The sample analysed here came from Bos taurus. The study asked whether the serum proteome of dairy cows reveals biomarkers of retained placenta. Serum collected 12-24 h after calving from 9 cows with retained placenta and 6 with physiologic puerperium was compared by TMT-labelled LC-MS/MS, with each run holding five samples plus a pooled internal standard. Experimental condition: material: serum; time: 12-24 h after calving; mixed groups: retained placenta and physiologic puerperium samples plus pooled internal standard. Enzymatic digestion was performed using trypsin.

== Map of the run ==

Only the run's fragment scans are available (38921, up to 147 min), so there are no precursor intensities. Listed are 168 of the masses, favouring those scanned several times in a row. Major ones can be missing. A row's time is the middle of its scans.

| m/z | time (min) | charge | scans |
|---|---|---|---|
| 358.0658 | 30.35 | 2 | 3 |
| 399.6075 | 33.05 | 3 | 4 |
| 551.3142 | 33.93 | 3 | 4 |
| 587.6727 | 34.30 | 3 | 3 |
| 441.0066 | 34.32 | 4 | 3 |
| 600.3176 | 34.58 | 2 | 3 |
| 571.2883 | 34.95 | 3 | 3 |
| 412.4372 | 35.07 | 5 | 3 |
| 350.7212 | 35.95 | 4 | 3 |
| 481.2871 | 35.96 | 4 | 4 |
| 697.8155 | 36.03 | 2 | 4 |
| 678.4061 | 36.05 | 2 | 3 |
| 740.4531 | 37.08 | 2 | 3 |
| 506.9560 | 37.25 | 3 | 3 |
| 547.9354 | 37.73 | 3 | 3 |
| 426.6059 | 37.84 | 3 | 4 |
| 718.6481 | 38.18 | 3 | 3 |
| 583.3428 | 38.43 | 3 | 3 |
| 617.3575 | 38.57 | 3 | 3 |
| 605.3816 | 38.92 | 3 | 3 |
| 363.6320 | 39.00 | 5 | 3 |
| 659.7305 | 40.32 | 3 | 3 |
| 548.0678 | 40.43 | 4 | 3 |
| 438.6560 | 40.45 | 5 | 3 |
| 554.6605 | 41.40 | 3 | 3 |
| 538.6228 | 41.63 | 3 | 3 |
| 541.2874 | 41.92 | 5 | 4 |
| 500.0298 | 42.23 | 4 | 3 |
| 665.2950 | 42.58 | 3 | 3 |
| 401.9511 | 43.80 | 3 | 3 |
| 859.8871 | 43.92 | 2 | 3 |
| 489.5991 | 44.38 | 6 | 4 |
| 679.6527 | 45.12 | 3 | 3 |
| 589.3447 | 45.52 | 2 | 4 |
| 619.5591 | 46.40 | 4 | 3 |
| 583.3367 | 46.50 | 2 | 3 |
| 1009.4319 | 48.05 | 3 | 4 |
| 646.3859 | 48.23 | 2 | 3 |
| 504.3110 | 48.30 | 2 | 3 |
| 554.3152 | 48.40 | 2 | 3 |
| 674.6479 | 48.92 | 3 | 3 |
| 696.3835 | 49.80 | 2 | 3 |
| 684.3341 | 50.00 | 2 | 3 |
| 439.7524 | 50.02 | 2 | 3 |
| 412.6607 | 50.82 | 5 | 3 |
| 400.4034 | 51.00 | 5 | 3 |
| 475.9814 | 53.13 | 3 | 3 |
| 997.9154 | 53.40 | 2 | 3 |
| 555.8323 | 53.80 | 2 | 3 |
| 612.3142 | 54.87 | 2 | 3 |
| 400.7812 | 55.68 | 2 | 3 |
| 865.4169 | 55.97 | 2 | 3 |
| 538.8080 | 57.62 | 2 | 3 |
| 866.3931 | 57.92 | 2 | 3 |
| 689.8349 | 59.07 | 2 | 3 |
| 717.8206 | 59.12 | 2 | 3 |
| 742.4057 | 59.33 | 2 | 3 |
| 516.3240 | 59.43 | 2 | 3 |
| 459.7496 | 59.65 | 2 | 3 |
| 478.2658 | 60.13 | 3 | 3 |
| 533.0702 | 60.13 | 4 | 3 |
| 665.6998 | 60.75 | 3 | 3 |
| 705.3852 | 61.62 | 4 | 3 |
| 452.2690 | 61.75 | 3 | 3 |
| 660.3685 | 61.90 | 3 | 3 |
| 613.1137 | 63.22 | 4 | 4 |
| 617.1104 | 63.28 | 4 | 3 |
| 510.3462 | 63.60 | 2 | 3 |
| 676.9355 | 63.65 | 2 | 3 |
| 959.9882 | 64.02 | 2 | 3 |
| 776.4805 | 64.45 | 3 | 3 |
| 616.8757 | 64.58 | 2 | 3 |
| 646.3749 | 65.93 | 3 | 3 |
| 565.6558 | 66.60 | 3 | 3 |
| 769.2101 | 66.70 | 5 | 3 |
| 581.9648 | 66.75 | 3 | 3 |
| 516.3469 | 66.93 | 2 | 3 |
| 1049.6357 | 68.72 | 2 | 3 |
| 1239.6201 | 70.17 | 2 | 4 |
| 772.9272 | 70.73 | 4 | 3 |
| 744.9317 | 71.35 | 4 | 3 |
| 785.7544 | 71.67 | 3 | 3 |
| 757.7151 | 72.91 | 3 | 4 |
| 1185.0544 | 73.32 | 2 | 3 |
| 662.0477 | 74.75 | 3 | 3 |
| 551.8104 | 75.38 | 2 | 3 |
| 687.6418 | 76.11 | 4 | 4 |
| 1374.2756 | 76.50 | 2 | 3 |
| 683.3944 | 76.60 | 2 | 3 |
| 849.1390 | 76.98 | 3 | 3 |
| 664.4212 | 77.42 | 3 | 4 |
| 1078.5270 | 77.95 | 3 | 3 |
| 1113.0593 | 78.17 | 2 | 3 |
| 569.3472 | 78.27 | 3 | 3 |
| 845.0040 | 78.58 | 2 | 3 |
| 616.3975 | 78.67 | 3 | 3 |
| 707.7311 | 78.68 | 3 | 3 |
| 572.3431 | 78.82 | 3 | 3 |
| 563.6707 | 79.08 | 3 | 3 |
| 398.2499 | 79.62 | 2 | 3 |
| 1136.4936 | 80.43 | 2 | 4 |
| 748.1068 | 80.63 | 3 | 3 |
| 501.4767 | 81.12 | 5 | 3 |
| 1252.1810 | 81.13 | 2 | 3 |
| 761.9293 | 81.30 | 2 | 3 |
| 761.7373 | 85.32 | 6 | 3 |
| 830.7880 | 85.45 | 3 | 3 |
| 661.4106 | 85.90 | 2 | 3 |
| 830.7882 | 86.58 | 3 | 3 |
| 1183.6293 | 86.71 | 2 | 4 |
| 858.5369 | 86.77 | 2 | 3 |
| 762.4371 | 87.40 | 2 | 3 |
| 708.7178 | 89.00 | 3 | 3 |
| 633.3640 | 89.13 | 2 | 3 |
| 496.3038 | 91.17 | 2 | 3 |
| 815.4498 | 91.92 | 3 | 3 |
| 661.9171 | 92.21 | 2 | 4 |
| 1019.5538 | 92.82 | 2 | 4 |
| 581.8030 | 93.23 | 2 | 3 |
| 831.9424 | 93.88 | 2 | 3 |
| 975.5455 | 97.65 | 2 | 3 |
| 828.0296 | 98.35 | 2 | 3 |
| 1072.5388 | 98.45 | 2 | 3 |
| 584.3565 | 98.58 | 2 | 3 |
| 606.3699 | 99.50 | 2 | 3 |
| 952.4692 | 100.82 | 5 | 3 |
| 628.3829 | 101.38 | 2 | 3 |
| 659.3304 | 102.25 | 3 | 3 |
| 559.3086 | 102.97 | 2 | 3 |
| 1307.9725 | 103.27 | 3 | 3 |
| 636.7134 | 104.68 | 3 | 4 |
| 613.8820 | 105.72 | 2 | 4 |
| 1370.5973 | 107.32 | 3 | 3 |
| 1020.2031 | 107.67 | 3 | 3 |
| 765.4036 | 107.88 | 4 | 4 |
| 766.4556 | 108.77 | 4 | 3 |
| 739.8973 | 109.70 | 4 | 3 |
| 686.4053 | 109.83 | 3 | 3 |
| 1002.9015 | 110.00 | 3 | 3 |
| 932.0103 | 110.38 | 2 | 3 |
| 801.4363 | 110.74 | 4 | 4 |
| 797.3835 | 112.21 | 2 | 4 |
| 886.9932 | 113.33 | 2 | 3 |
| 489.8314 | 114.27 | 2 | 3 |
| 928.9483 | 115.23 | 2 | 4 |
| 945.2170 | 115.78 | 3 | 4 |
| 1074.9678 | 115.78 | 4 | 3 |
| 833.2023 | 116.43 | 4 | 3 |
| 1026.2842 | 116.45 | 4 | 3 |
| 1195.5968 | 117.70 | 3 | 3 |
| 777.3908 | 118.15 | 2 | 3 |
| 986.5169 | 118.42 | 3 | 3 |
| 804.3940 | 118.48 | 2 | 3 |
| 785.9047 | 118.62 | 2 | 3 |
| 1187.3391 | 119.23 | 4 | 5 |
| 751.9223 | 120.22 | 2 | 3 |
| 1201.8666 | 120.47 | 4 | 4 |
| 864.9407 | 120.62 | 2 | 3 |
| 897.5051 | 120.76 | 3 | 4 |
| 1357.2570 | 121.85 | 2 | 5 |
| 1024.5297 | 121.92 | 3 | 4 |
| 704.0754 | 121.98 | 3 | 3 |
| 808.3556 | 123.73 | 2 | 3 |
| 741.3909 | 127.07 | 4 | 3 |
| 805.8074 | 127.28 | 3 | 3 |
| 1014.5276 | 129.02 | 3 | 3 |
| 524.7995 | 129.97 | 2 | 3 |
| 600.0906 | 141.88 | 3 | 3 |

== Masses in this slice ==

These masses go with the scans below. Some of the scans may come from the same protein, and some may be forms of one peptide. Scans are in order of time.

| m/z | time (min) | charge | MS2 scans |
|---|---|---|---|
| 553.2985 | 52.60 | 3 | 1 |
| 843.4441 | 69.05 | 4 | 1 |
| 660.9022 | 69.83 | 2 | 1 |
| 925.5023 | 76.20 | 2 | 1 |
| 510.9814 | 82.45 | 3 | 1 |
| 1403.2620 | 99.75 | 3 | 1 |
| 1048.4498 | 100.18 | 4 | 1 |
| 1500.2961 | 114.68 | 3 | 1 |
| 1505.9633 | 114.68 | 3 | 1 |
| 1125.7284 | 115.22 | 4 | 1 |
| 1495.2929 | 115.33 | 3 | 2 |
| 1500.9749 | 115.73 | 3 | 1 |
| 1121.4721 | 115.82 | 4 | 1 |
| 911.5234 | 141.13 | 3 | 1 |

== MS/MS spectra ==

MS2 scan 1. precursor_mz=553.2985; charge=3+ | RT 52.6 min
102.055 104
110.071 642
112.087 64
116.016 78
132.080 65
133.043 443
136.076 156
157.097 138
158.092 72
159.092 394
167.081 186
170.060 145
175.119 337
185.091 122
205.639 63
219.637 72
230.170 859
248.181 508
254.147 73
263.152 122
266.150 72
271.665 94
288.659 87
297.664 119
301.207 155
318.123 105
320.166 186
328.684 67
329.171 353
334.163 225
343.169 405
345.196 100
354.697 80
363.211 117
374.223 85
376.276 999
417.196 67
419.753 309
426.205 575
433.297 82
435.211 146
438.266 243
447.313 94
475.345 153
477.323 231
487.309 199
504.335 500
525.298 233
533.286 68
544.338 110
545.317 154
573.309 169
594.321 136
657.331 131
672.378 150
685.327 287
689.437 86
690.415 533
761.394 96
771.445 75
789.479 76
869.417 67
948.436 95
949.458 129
Assignment: (tmt)-AHSC(cam)PSVWQK(tmt), probability 99%
Protein: Vitamin K-dependent protein S (PROS1, P07224)
Assignments:
102.055 104 ?
110.071 642 immonium H
112.087 64 ?
116.016 78 ?
132.080 65 ?
133.043 443 immonium C(cam)
136.076 156 ?
157.097 138 internal-PS-CO
158.092 72 ?
159.092 394 immonium W
167.081 186 internal-PS-H2O
170.060 145 ?
175.119 337 ?
185.091 122 internal-PS
205.639 63 ?
219.637 72 b2++
230.170 859 tag ion
248.181 508 ?
254.147 73 b3-H2O++
263.152 122 b3++
266.150 72 ?
271.665 94 ?
288.659 87 ?
297.664 119 ?
301.207 155 b1
318.123 105 ?
320.166 186 ?
328.684 67 ?
329.171 353 ?
334.163 225 b4-H2O++
343.169 405 b4++
345.196 100 ?
354.697 80 ?
363.211 117 ?
374.223 85 ?
376.276 999 y1
417.196 67 ?
419.753 309 ?
426.205 575 b6-H2O++
433.297 82 ?
435.211 146 b6++
438.266 243 b2
447.313 94 ?
475.345 153 ?
477.323 231 ?
487.309 199 y2-NH3
504.335 500 y2
525.298 233 b3
533.286 68 ?
544.338 110 ?
545.317 154 ?
573.309 169 ?
594.321 136 ?
657.331 131 a4
672.378 150 ?
685.327 287 b4
689.437 86 ?
690.415 533 y3
761.394 96 ?
771.445 75 ?
789.479 76 y4
869.417 67 b6
948.436 95 ?
949.458 129 ?
Looks chimeric with: (tmt)-DVEVVC(cam)R [z=2] - 175.119 y1, 533.286 y4, 573.309 b3, 672.378 b4, 761.394 y6, 771.445 b5

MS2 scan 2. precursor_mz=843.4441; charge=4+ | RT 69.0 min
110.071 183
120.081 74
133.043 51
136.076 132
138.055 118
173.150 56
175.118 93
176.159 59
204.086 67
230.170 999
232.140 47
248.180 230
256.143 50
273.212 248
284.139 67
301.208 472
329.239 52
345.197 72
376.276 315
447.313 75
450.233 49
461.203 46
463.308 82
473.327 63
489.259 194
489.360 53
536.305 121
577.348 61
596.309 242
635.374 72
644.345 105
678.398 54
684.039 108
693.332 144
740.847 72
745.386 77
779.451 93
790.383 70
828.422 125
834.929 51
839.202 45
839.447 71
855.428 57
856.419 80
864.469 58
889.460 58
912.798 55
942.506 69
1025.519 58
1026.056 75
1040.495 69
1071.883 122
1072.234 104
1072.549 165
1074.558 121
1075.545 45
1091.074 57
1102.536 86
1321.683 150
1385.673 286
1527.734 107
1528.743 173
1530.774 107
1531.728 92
Assignment: (tmt)-DC(cam)K(tmt)DVDEC(cam)VLK(tmt)PSIC(cam)GTAVC(cam)K(tmt), probability 99%
Protein: Vitamin K-dependent protein S (PROS1, P07224)
Assignments:
110.071 183 ?
120.081 74 ?
133.043 51 immonium C(cam)
136.076 132 ?
138.055 118 ?
173.150 56 ?
175.118 93 ?
176.159 59 ?
204.086 67 ?
230.170 999 tag ion
232.140 47 ?
248.180 230 ?
256.143 50 ?
273.212 248 ?
284.139 67 ?
301.208 472 ?
329.239 52 ?
345.197 72 b1
376.276 315 y1
447.313 75 ?
450.233 49 ?
461.203 46 ?
463.308 82 ?
473.327 63 ?
489.259 194 b4++
489.360 53 ?
536.305 121 y2
577.348 61 ?
596.309 242 b6++
635.374 72 y3
644.345 105 ?
678.398 54 ?
684.039 108 b11+++
693.332 144 ?
740.847 72 b8++
745.386 77 b13+++
779.451 93 ?
790.383 70 b9++
828.422 125 ?
834.929 51 ?
839.202 45 precursor-NH3++++
839.447 71 precursor-NH3++++ isotope
855.428 57 b16+++
856.419 80 ?
864.469 58 y6
889.460 58 ?
912.798 55 b18+++
942.506 69 ?
1025.519 58 ?
1026.056 75 y14++
1040.495 69 ?
1071.883 122 ?
1072.234 104 ?
1072.549 165 ?
1074.558 121 ?
1075.545 45 ?
1091.074 57 ?
1102.536 86 ?
1321.683 150 y10
1385.673 286 ?
1527.734 107 ?
1528.743 173 ?
1530.774 107 ?
1531.728 92 ?
Looks chimeric with: (tmt)-LGEDPDPDAAIEGR [z=2] - 175.118 y1, 232.140 y2, 644.345 b4, 828.422 y8, 856.419 b6, 1040.495 y10

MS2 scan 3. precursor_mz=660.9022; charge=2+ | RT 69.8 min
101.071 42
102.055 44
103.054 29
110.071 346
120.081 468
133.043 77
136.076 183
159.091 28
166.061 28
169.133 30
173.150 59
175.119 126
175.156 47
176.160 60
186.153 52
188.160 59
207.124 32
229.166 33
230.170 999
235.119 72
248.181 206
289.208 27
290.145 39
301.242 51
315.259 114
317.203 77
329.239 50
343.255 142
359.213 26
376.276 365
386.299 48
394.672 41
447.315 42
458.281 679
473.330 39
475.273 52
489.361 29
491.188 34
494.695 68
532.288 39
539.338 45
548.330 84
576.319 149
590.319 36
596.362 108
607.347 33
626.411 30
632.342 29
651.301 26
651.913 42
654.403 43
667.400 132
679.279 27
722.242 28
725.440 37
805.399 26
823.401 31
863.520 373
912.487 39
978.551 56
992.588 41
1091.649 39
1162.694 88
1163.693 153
Assignment: (tmt)-LDPVAGYK(tmt), probability 99%
Protein: Alpha-2-HS-glycoprotein (AHSG, P12763)
Assignments:
101.071 42 ?
102.055 44 ?
103.054 29 ?
110.071 346 ?
120.081 468 ?
133.043 77 ?
136.076 183 immonium Y
159.091 28 ?
166.061 28 ?
169.133 30 ?
173.150 59 ?
175.119 126 ?
175.156 47 ?
176.160 60 ?
186.153 52 ?
188.160 59 ?
207.124 32 ?
229.166 33 ?
230.170 999 tag ion
235.119 72 ?
248.181 206 ?
289.208 27 ?
290.145 39 ?
301.242 51 ?
315.259 114 a1
317.203 77 ?
329.239 50 ?
343.255 142 b1
359.213 26 ?
376.276 365 y1
386.299 48 ?
394.672 41 ?
447.315 42 ?
458.281 679 b2
473.330 39 ?
475.273 52 ?
489.361 29 ?
491.188 34 ?
494.695 68 ?
532.288 39 ?
539.338 45 y2
548.330 84 ?
576.319 149 ?
590.319 36 ?
596.362 108 y3
607.347 33 ?
626.411 30 a4
632.342 29 ?
651.301 26 ?
651.913 42 ?
654.403 43 b4
667.400 132 y4
679.279 27 ?
722.242 28 ?
725.440 37 b5
805.399 26 ?
823.401 31 ?
863.520 373 y6
912.487 39 ?
978.551 56 y7
992.588 41 ?
1091.649 39 ?
1162.694 88 ?
1163.693 153 ?

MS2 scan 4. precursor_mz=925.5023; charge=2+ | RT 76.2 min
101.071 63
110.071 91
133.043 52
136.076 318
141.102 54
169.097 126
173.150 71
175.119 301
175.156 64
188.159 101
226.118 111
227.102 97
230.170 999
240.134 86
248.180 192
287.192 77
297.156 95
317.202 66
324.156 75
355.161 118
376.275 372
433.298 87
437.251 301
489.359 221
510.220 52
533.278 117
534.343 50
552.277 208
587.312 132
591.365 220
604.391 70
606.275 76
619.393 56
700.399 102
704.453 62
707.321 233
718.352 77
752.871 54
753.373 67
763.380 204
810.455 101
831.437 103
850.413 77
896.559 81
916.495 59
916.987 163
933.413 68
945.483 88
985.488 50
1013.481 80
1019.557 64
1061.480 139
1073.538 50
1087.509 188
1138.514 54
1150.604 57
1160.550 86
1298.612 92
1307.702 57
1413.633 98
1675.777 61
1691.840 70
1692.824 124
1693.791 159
Assignment: (tmt)-GWNLMNQGTSGVK(tmt), probability 99%
Protein: Vitamin K-dependent protein S (PROS1, P07224)
Assignments:
101.071 63 immonium Q
110.071 91 ?
133.043 52 ?
136.076 318 ?
141.102 54 ?
169.097 126 ?
173.150 71 ?
175.119 301 ?
175.156 64 ?
188.159 101 ?
226.118 111 ?
227.102 97 ?
230.170 999 tag ion
240.134 86 ?
248.180 192 ?
287.192 77 b1
297.156 95 ?
317.202 66 ?
324.156 75 ?
355.161 118 ?
376.275 372 y1
433.298 87 ?
437.251 301 ?
489.359 221 ?
510.220 52 ?
533.278 117 ?
534.343 50 ?
552.277 208 ?
587.312 132 b3
591.365 220 ?
604.391 70 ?
606.275 76 ?
619.393 56 y4
700.399 102 b4
704.453 62 ?
707.321 233 ?
718.352 77 ?
752.871 54 ?
753.373 67 ?
763.380 204 ?
810.455 101 ?
831.437 103 b5
850.413 77 ?
896.559 81 ?
916.495 59 precursor-H2O++
916.987 163 precursor-NH3++
933.413 68 ?
945.483 88 b6
985.488 50 ?
1013.481 80 ?
1019.557 64 y8
1061.480 139 ?
1073.538 50 b7
1087.509 188 ?
1138.514 54 ?
1150.604 57 y9
1160.550 86 ?
1298.612 92 ?
1307.702 57 ?
1413.633 98 ?
1675.777 61 ?
1691.840 70 ?
1692.824 124 ?
1693.791 159 ?

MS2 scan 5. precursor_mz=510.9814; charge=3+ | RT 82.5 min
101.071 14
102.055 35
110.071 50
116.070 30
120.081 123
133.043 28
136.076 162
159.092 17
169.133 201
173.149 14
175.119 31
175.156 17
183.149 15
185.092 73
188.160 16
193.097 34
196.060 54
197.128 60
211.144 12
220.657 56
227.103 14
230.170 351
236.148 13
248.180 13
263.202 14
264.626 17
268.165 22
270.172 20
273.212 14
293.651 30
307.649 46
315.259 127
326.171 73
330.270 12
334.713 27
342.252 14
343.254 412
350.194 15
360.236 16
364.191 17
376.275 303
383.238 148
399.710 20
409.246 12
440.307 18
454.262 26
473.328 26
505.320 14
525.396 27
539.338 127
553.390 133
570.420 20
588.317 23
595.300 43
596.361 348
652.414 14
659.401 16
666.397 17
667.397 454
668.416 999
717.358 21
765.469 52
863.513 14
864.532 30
Relative to scan 3, this peptide measures about 210.13 Da heavier. The peaks in common include that scan's b1, y1, y2, y3, y4 and y6. Shifted by that mass: that scan's b2 to 668.416 (b4 here), b4 to 864.532 (b6 here).
Assignment: (tmt)-IPLDPVAGYK(tmt), probability 99%
Protein: Alpha-2-HS-glycoprotein (AHSG, P12763)
Assignments:
101.071 14 ?
102.055 35 ?
110.071 50 ?
116.070 30 ?
120.081 123 ?
133.043 28 ?
136.076 162 immonium Y
159.092 17 ?
169.133 201 internal-PV-CO
173.149 14 ?
175.119 31 ?
175.156 17 ?
183.149 15 internal-PL-CO
185.092 73 ?
188.160 16 ?
193.097 34 ?
196.060 54 ?
197.128 60 internal-PV
211.144 12 internal-PL
220.657 56 ?
227.103 14 ?
230.170 351 tag ion
236.148 13 ?
248.180 13 ?
263.202 14 ?
264.626 17 ?
268.165 22 internal-PVA
270.172 20 y2++
273.212 14 ?
293.651 30 ?
307.649 46 ?
315.259 127 a1
326.171 73 internal-PLD
330.270 12 ?
334.713 27 ?
342.252 14 ?
343.254 412 b1
350.194 15 ?
360.236 16 ?
364.191 17 ?
376.275 303 y1
383.238 148 ?
399.710 20 ?
409.246 12 ?
440.307 18 b2
454.262 26 ?
473.328 26 ?
505.320 14 ?
525.396 27 a3
539.338 127 y2
553.390 133 b3
570.420 20 ?
588.317 23 ?
595.300 43 ?
596.361 348 y3
652.414 14 ?
659.401 16 ?
666.397 17 ?
667.397 454 y4
668.416 999 b4
717.358 21 ?
765.469 52 b5
863.513 14 y6
864.532 30 b6

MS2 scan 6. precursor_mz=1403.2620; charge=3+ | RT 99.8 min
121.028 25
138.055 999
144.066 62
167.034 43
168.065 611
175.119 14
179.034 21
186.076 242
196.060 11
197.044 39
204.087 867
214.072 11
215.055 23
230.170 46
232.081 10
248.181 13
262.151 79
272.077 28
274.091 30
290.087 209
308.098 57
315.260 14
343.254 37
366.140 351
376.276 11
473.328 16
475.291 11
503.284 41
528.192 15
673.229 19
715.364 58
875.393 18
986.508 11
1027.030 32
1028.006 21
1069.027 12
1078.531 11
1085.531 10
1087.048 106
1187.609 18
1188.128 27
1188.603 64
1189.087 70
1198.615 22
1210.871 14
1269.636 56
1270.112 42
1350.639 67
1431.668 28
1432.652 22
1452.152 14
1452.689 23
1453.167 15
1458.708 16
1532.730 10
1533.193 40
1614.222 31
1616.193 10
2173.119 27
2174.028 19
Assignment: (tmt)-LC(cam)PDC(cam)PLLAPLN(HexNAc4Hex5NeuGc2)DSR selected as M+1, probability 90%
Protein: Alpha-2-HS-glycoprotein (AHSG, P12763)
Assignments:
121.028 25 ?
138.055 999 oxonium HexNAc fragment
144.066 62 oxonium HexNAc fragment
167.034 43 ?
168.065 611 oxonium HexNAc-2H2O
175.119 14 y1
179.034 21 ?
186.076 242 oxonium HexNAc-H2O
196.060 11 ?
197.044 39 ?
204.087 867 oxonium HexNAc
214.072 11 ?
215.055 23 ?
230.170 46 tag ion
232.081 10 ?
248.181 13 ?
262.151 79 y2
272.077 28 ?
274.091 30 ?
290.087 209 oxonium NeuGc-H2O
308.098 57 oxonium NeuGc
315.260 14 a1
343.254 37 b1
366.140 351 oxonium HexHexNAc
376.276 11 ?
473.328 16 ?
475.291 11 a2
503.284 41 b2
528.192 15 oxonium Hex2HexNAc
673.229 19 ?
715.364 58 b4
875.393 18 b5
986.508 11 ?
1027.030 32 ?
1028.006 21 ?
1069.027 12 ?
1078.531 11 ?
1085.531 10 b7
1087.048 106 Y1++
1187.609 18 ?
1188.128 27 ?
1188.603 64 ?
1189.087 70 ?
1198.615 22 b8
1210.871 14 ?
1269.636 56 ?
1270.112 42 ?
1350.639 67 Y4++
1431.668 28 Y5++
1432.652 22 ?
1452.152 14 ?
1452.689 23 ?
1453.167 15 ?
1458.708 16 ?
1532.730 10 ?
1533.193 40 ?
1614.222 31 ?
1616.193 10 ?
2173.119 27 ?
2174.028 19 ?

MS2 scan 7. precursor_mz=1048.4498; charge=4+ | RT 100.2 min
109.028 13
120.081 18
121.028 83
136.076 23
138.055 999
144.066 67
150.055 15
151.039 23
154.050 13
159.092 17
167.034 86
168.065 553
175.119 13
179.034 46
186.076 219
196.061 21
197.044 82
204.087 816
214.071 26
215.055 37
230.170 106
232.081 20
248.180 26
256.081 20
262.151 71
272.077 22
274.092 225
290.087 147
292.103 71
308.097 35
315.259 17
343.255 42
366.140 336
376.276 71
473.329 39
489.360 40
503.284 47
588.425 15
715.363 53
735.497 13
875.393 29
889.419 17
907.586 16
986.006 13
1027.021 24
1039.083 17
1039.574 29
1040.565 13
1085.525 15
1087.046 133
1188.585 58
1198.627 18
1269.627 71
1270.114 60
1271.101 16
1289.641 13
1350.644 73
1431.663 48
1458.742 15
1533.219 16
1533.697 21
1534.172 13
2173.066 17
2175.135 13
Assignment: (tmt)-LC(cam)PDC(cam)PLLAPLN(HexNAc4Hex5NeuAc1NeuGc1)DSR, probability 90%
Protein: Alpha-2-HS-glycoprotein (AHSG, P12763)
Assignments:
109.028 13 ?
120.081 18 ?
121.028 83 ?
136.076 23 ?
138.055 999 oxonium HexNAc fragment
144.066 67 oxonium HexNAc fragment
150.055 15 ?
151.039 23 ?
154.050 13 ?
159.092 17 ?
167.034 86 ?
168.065 553 oxonium HexNAc-2H2O
175.119 13 y1
179.034 46 ?
186.076 219 oxonium HexNAc-H2O
196.061 21 ?
197.044 82 ?
204.087 816 oxonium HexNAc
214.071 26 ?
215.055 37 ?
230.170 106 tag ion
232.081 20 ?
248.180 26 ?
256.081 20 ?
262.151 71 y2
272.077 22 ?
274.092 225 oxonium NeuAc-H2O
290.087 147 oxonium NeuGc-H2O
292.103 71 oxonium NeuAc
308.097 35 oxonium NeuGc
315.259 17 a1
343.255 42 b1
366.140 336 oxonium HexHexNAc
376.276 71 ?
473.329 39 ?
489.360 40 ?
503.284 47 b2
588.425 15 ?
715.363 53 b4
735.497 13 ?
875.393 29 b5
889.419 17 ?
907.586 16 ?
986.006 13 ?
1027.021 24 ?
1039.083 17 ?
1039.574 29 ?
1040.565 13 ?
1085.525 15 b7
1087.046 133 Y1++
1188.585 58 Y2++
1198.627 18 b8
1269.627 71 ?
1270.114 60 ?
1271.101 16 ?
1289.641 13 ?
1350.644 73 Y4++
1431.663 48 Y5++
1458.742 15 ?
1533.219 16 ?
1533.697 21 ?
1534.172 13 ?
2173.066 17 Y1
2175.135 13 ?

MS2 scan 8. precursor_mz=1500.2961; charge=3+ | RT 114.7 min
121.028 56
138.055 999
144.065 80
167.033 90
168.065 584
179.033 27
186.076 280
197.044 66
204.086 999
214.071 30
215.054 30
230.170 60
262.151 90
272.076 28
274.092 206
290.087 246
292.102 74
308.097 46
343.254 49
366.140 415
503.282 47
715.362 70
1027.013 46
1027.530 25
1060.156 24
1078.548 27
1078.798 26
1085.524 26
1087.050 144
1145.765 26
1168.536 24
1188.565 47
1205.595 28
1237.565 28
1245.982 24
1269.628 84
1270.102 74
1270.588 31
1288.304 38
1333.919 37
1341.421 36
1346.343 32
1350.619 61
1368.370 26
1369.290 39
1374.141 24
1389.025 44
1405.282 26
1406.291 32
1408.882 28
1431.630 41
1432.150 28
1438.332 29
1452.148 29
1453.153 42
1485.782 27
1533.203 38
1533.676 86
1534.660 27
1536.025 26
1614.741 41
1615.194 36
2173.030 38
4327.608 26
Assignment: (tmt)-LC(cam)PDC(cam)PLLAPLN(HexNAc4Hex5NeuAc1NeuGc2)DSR selected as M+1, probability 90%
Protein: Alpha-2-HS-glycoprotein (AHSG, P12763)
Assignments:
121.028 56 ?
138.055 999 oxonium HexNAc fragment
144.065 80 oxonium HexNAc fragment
167.033 90 ?
168.065 584 oxonium HexNAc-2H2O
179.033 27 ?
186.076 280 oxonium HexNAc-H2O
197.044 66 ?
204.086 999 oxonium HexNAc
214.071 30 ?
215.054 30 ?
230.170 60 tag ion
262.151 90 y2
272.076 28 ?
274.092 206 oxonium NeuAc-H2O
290.087 246 oxonium NeuGc-H2O
292.102 74 oxonium NeuAc
308.097 46 oxonium NeuGc
343.254 49 b1
366.140 415 oxonium HexHexNAc
503.282 47 b2
715.362 70 b4
1027.013 46 ?
1027.530 25 ?
1060.156 24 ?
1078.548 27 ?
1078.798 26 ?
1085.524 26 b7
1087.050 144 Y1++
1145.765 26 ?
1168.536 24 ?
1188.565 47 Y2++
1205.595 28 ?
1237.565 28 ?
1245.982 24 ?
1269.628 84 b9
1270.102 74 ?
1270.588 31 ?
1288.304 38 ?
1333.919 37 ?
1341.421 36 ?
1346.343 32 ?
1350.619 61 Y4++
1368.370 26 ?
1369.290 39 ?
1374.141 24 ?
1389.025 44 ?
1405.282 26 ?
1406.291 32 ?
1408.882 28 ?
1431.630 41 ?
1432.150 28 ?
1438.332 29 ?
1452.148 29 ?
1453.153 42 ?
1485.782 27 ?
1533.203 38 ?
1533.676 86 ?
1534.660 27 ?
1536.025 26 ?
1614.741 41 ?
1615.194 36 ?
2173.030 38 ?
4327.608 26 ?

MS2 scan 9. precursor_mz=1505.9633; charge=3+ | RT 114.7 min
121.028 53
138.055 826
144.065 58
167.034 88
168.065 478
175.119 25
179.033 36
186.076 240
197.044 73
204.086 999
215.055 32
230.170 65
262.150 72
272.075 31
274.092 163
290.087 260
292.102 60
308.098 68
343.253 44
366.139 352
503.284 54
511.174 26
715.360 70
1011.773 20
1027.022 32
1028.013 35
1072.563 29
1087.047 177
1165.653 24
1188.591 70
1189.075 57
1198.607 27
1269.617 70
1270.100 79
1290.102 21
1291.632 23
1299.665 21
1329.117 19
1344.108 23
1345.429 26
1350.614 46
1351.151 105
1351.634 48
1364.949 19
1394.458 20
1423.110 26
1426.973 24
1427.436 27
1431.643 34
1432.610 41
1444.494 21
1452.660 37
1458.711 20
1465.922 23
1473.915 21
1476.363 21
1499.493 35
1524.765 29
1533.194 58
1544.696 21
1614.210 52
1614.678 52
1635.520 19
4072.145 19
Assignment: (tmt)-LC(cam)PDC(cam)PLLAPLN(HexNAc4Hex7NeuAc1NeuGc1)DSR selected as M+1, probability 90%
Protein: Alpha-2-HS-glycoprotein (AHSG, P12763)
Assignments:
121.028 53 ?
138.055 826 oxonium HexNAc fragment
144.065 58 oxonium HexNAc fragment
167.034 88 ?
168.065 478 oxonium HexNAc-2H2O
175.119 25 y1
179.033 36 ?
186.076 240 oxonium HexNAc-H2O
197.044 73 ?
204.086 999 oxonium HexNAc
215.055 32 ?
230.170 65 tag ion
262.150 72 y2
272.075 31 ?
274.092 163 oxonium NeuAc-H2O
290.087 260 oxonium NeuGc-H2O
292.102 60 oxonium NeuAc
308.098 68 oxonium NeuGc
343.253 44 b1
366.139 352 oxonium HexHexNAc
503.284 54 b2
511.174 26 ?
715.360 70 b4
1011.773 20 ?
1027.022 32 ?
1028.013 35 ?
1072.563 29 ?
1087.047 177 Y1++
1165.653 24 ?
1188.591 70 Y2++
1189.075 57 ?
1198.607 27 b8
1269.617 70 Y3++
1270.100 79 ?
1290.102 21 ?
1291.632 23 ?
1299.665 21 ?
1329.117 19 ?
1344.108 23 ?
1345.429 26 ?
1350.614 46 ?
1351.151 105 ?
1351.634 48 ?
1364.949 19 ?
1394.458 20 ?
1423.110 26 ?
1426.973 24 ?
1427.436 27 ?
1431.643 34 ?
1432.610 41 ?
1444.494 21 ?
1452.660 37 ?
1458.711 20 ?
1465.922 23 ?
1473.915 21 ?
1476.363 21 ?
1499.493 35 ?
1524.765 29 ?
1533.194 58 ?
1544.696 21 ?
1614.210 52 ?
1614.678 52 ?
1635.520 19 ?
4072.145 19 ?

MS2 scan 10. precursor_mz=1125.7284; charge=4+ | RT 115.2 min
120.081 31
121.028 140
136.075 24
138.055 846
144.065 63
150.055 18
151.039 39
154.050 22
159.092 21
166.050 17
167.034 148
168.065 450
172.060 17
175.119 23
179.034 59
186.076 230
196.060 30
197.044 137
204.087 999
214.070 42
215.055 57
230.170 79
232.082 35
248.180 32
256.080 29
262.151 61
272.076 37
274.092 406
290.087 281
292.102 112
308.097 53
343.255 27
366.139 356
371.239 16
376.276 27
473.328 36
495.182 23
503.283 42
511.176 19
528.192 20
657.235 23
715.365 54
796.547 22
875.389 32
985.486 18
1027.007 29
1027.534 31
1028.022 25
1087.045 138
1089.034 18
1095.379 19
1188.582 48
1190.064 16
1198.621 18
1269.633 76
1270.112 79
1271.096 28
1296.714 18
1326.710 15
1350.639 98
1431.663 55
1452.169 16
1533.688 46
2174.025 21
Assignment: (tmt)-LC(cam)PDC(cam)PLLAPLN(HexNAc4Hex5NeuAc1NeuGc2)DSR selected as M+2, probability 90%
Protein: Alpha-2-HS-glycoprotein (AHSG, P12763)
Assignments:
120.081 31 ?
121.028 140 ?
136.075 24 ?
138.055 846 oxonium HexNAc fragment
144.065 63 oxonium HexNAc fragment
150.055 18 ?
151.039 39 ?
154.050 22 ?
159.092 21 ?
166.050 17 ?
167.034 148 ?
168.065 450 oxonium HexNAc-2H2O
172.060 17 ?
175.119 23 y1
179.034 59 ?
186.076 230 oxonium HexNAc-H2O
196.060 30 ?
197.044 137 ?
204.087 999 oxonium HexNAc
214.070 42 ?
215.055 57 ?
230.170 79 tag ion
232.082 35 ?
248.180 32 ?
256.080 29 ?
262.151 61 y2
272.076 37 ?
274.092 406 oxonium NeuAc-H2O
290.087 281 oxonium NeuGc-H2O
292.102 112 oxonium NeuAc
308.097 53 oxonium NeuGc
343.255 27 b1
366.139 356 oxonium HexHexNAc
371.239 16 ?
376.276 27 ?
473.328 36 ?
495.182 23 ?
503.283 42 b2
511.176 19 ?
528.192 20 oxonium Hex2HexNAc
657.235 23 oxonium HexHexNAcNeuAc
715.365 54 b4
796.547 22 ?
875.389 32 b5
985.486 18 Y0++
1027.007 29 ?
1027.534 31 ?
1028.022 25 ?
1087.045 138 Y1++
1089.034 18 ?
1095.379 19 ?
1188.582 48 Y2++
1190.064 16 ?
1198.621 18 b8
1269.633 76 b9
1270.112 79 ?
1271.096 28 ?
1296.714 18 ?
1326.710 15 ?
1350.639 98 Y4++
1431.663 55 Y5++
1452.169 16 ?
1533.688 46 ?
2174.025 21 ?

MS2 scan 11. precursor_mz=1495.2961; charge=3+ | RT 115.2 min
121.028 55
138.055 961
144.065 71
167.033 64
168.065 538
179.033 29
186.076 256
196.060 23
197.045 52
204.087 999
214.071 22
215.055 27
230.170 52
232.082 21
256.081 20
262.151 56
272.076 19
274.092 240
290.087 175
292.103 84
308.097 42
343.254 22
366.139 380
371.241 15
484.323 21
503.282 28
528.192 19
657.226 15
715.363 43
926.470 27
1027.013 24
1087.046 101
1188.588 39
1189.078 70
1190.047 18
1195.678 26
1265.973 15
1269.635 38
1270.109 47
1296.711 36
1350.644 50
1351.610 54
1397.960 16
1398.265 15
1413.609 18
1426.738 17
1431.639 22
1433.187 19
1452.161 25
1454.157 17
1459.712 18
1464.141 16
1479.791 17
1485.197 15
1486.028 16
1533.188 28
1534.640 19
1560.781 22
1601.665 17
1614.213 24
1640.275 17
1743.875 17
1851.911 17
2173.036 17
Assignment: (tmt)-LC(cam)PDC(cam)PLLAPLN(HexNAc4Hex5NeuAc2NeuGc1)DSR selected as M+2, probability 90%
Protein: Alpha-2-HS-glycoprotein (AHSG, P12763)
Assignments:
121.028 55 ?
138.055 961 oxonium HexNAc fragment
144.065 71 oxonium HexNAc fragment
167.033 64 ?
168.065 538 oxonium HexNAc-2H2O
179.033 29 ?
186.076 256 oxonium HexNAc-H2O
196.060 23 ?
197.045 52 ?
204.087 999 oxonium HexNAc
214.071 22 ?
215.055 27 ?
230.170 52 tag ion
232.082 21 ?
256.081 20 ?
262.151 56 y2
272.076 19 ?
274.092 240 oxonium NeuAc-H2O
290.087 175 oxonium NeuGc-H2O
292.103 84 oxonium NeuAc
308.097 42 oxonium NeuGc
343.254 22 b1
366.139 380 oxonium HexHexNAc
371.241 15 ?
484.323 21 ?
503.282 28 b2
528.192 19 oxonium Hex2HexNAc
657.226 15 oxonium HexHexNAcNeuAc
715.363 43 b4
926.470 27 ?
1027.013 24 ?
1087.046 101 Y1++
1188.588 39 Y2++
1189.078 70 ?
1190.047 18 ?
1195.678 26 ?
1265.973 15 ?
1269.635 38 b9
1270.109 47 ?
1296.711 36 ?
1350.644 50 Y4++
1351.610 54 ?
1397.960 16 ?
1398.265 15 ?
1413.609 18 ?
1426.738 17 ?
1431.639 22 ?
1433.187 19 ?
1452.161 25 ?
1454.157 17 ?
1459.712 18 ?
1464.141 16 ?
1479.791 17 b11
1485.197 15 ?
1486.028 16 ?
1533.188 28 ?
1534.640 19 ?
1560.781 22 ?
1601.665 17 ?
1614.213 24 ?
1640.275 17 ?
1743.875 17 ?
1851.911 17 ?
2173.036 17 ?

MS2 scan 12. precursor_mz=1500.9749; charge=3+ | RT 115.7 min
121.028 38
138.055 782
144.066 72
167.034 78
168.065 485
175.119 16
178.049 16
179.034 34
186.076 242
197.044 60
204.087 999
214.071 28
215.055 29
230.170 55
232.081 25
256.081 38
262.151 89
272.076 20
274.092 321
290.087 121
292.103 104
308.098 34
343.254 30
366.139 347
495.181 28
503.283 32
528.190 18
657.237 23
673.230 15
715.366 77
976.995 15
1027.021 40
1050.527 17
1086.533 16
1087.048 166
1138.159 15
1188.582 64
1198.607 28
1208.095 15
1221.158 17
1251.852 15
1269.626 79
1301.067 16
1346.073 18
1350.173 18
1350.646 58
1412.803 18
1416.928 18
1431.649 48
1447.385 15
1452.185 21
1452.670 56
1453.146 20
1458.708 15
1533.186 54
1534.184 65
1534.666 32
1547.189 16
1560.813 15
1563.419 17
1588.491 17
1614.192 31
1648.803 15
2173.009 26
Assignment: (tmt)-LC(cam)PDC(cam)PLLAPLNDSR plus an N-glycan near 2530 Da; its composition is open, taking the precursor as the M+1 isotope peak, probability 90%
Protein: Alpha-2-HS-glycoprotein (AHSG, P12763)
Assignments:
121.028 38 ?
138.055 782 oxonium HexNAc fragment
144.066 72 oxonium HexNAc fragment
167.034 78 ?
168.065 485 oxonium HexNAc-2H2O
175.119 16 y1
178.049 16 ?
179.034 34 ?
186.076 242 oxonium HexNAc-H2O
197.044 60 ?
204.087 999 oxonium HexNAc
214.071 28 ?
215.055 29 ?
230.170 55 tag ion
232.081 25 ?
256.081 38 ?
262.151 89 y2
272.076 20 ?
274.092 321 oxonium NeuAc-H2O
290.087 121 ?
292.103 104 oxonium NeuAc
308.098 34 ?
343.254 30 b1
366.139 347 oxonium HexHexNAc
495.181 28 ?
503.283 32 b2
528.190 18 oxonium Hex2HexNAc
657.237 23 oxonium HexHexNAcNeuAc
673.230 15 ?
715.366 77 b4
976.995 15 ?
1027.021 40 ?
1050.527 17 ?
1086.533 16 ?
1087.048 166 Y1++
1138.159 15 ?
1188.582 64 Y2++
1198.607 28 b8
1208.095 15 ?
1221.158 17 ?
1251.852 15 ?
1269.626 79 ?
1301.067 16 ?
1346.073 18 ?
1350.173 18 ?
1350.646 58 Y4++
1412.803 18 ?
1416.928 18 ?
1431.649 48 ?
1447.385 15 ?
1452.185 21 ?
1452.670 56 ?
1453.146 20 ?
1458.708 15 ?
1533.186 54 ?
1534.184 65 ?
1534.666 32 ?
1547.189 16 ?
1560.813 15 ?
1563.419 17 ?
1588.491 17 ?
1614.192 31 ?
1648.803 15 ?
2173.009 26 ?

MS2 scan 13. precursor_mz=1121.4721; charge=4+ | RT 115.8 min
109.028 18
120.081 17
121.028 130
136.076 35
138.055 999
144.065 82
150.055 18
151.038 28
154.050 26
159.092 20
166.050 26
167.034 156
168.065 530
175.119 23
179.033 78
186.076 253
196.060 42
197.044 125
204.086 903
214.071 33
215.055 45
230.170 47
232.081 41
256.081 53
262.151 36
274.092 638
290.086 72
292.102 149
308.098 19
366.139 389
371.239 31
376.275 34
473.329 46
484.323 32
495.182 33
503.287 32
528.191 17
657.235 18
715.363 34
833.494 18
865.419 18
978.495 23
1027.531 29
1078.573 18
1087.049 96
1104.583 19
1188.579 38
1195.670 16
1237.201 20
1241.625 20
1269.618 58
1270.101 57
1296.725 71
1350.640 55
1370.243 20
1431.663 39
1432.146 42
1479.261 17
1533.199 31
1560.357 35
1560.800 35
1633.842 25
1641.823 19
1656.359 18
Assignment: (tmt)-LC(cam)PDC(cam)PLLAPLN(HexNAc4Hex5NeuAc2NeuGc1)DSR selected as M+1, probability 90%
Protein: Alpha-2-HS-glycoprotein (AHSG, P12763)
Assignments:
109.028 18 ?
120.081 17 ?
121.028 130 ?
136.076 35 ?
138.055 999 oxonium HexNAc fragment
144.065 82 oxonium HexNAc fragment
150.055 18 ?
151.038 28 ?
154.050 26 ?
159.092 20 ?
166.050 26 ?
167.034 156 ?
168.065 530 oxonium HexNAc-2H2O
175.119 23 y1
179.033 78 ?
186.076 253 oxonium HexNAc-H2O
196.060 42 ?
197.044 125 ?
204.086 903 oxonium HexNAc
214.071 33 ?
215.055 45 ?
230.170 47 tag ion
232.081 41 ?
256.081 53 ?
262.151 36 y2
274.092 638 oxonium NeuAc-H2O
290.086 72 oxonium NeuGc-H2O
292.102 149 oxonium NeuAc
308.098 19 oxonium NeuGc
366.139 389 oxonium HexHexNAc
371.239 31 ?
376.275 34 ?
473.329 46 ?
484.323 32 ?
495.182 33 ?
503.287 32 b2
528.191 17 oxonium Hex2HexNAc
657.235 18 oxonium HexHexNAcNeuAc
715.363 34 b4
833.494 18 ?
865.419 18 ?
978.495 23 ?
1027.531 29 ?
1078.573 18 y10-NH3
1087.049 96 Y1++
1104.583 19 ?
1188.579 38 Y2++
1195.670 16 ?
1237.201 20 ?
1241.625 20 ?
1269.618 58 Y3++
1270.101 57 ?
1296.725 71 ?
1350.640 55 Y4++
1370.243 20 ?
1431.663 39 Y5++
1432.146 42 ?
1479.261 17 ?
1533.199 31 ?
1560.357 35 ?
1560.800 35 ?
1633.842 25 ?
1641.823 19 ?
1656.359 18 ?

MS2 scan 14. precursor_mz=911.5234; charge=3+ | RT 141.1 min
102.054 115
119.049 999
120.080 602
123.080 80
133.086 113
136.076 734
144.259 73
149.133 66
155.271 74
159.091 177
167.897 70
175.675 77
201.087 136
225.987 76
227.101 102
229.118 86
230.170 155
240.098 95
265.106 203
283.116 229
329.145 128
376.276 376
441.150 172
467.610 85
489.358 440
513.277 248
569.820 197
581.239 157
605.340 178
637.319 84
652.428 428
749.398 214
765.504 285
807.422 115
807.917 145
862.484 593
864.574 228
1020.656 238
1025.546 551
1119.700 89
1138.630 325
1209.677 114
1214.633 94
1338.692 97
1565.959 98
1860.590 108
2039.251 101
Assignment: (tmt)-NYELLYLAEQFVGVVLYLK(tmt), probability 99%
Protein: Vitamin K-dependent protein S (PROS1, P07224)
Assignments:
102.054 115 immonium E
119.049 999 ?
120.080 602 immonium F
123.080 80 ?
133.086 113 ?
136.076 734 immonium Y
144.259 73 ?
149.133 66 ?
155.271 74 ?
159.091 177 ?
167.897 70 ?
175.675 77 ?
201.087 136 internal-AE
225.987 76 ?
227.101 102 ?
229.118 86 ?
230.170 155 tag ion
240.098 95 ?
265.106 203 ?
283.116 229 ?
329.145 128 internal-AEQ
376.276 376 y1
441.150 172 ?
467.610 85 ?
489.358 440 y2
513.277 248 ?
569.820 197 ?
581.239 157 ?
605.340 178 ?
637.319 84 ?
652.428 428 y3
749.398 214 b4
765.504 285 y4
807.422 115 ?
807.917 145 ?
862.484 593 b5
864.574 228 y5
1020.656 238 y7
1025.546 551 b6
1119.700 89 ?
1138.630 325 b7
1209.677 114 b8
1214.633 94 ?
1338.692 97 b9
1565.959 98 ?
1860.590 108 ?
2039.251 101 ?

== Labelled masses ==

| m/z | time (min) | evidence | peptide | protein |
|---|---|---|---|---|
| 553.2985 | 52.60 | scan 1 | (tmt)-AHSC(cam)PSVWQK(tmt) | PROS1 |
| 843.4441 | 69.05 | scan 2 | (tmt)-DC(cam)K(tmt)DVDEC(cam)VLK(tmt)PSIC(cam)GTAVC(cam)K(tmt) | PROS1 |
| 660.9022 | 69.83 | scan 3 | (tmt)-LDPVAGYK(tmt) | AHSG |
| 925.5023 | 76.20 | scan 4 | (tmt)-GWNLMNQGTSGVK(tmt) | PROS1 |
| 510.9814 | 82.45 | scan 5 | (tmt)-IPLDPVAGYK(tmt) | AHSG |
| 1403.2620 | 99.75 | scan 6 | (tmt)-LC(cam)PDC(cam)PLLAPLN(HexNAc4Hex5NeuGc2)DSR selected as M+1 | AHSG |
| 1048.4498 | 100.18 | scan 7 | (tmt)-LC(cam)PDC(cam)PLLAPLN(HexNAc4Hex5NeuAc1NeuGc1)DSR | AHSG |
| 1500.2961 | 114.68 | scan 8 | (tmt)-LC(cam)PDC(cam)PLLAPLN(HexNAc4Hex5NeuAc1NeuGc2)DSR selected as M+1 | AHSG |
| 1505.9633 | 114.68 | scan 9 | (tmt)-LC(cam)PDC(cam)PLLAPLN(HexNAc4Hex7NeuAc1NeuGc1)DSR selected as M+1 | AHSG |
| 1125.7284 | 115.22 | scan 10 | (tmt)-LC(cam)PDC(cam)PLLAPLN(HexNAc4Hex5NeuAc1NeuGc2)DSR selected as M+2 | AHSG |
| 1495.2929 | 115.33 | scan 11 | (tmt)-LC(cam)PDC(cam)PLLAPLN(HexNAc4Hex5NeuAc2NeuGc1)DSR selected as M+2 | AHSG |
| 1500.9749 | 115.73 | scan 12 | (tmt)-LC(cam)PDC(cam)PLLAPLNDSR, glycosylated (about 2530 Da of glycan, composition uncertain), taking the precursor as the M+1 isotope peak | AHSG |
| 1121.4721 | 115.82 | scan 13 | (tmt)-LC(cam)PDC(cam)PLLAPLN(HexNAc4Hex5NeuAc2NeuGc1)DSR selected as M+1 | AHSG |
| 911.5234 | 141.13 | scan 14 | (tmt)-NYELLYLAEQFVGVVLYLK(tmt) | PROS1 |

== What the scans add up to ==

- Scans 1, 2, 4 and 14: 4 peptides of Vitamin K-dependent protein S (PROS1, P07224). These scans cover residues 198-218, 296-314, 452-464 and 662-671 of its 675 residues.
- Scans 3, 5, 6, 7, 8, 9, 10, 11, 12 and 13: 3 peptides of Alpha-2-HS-glycoprotein (AHSG, P12763). These scans cover residues 19-28 and 145-159 of its 359 residues.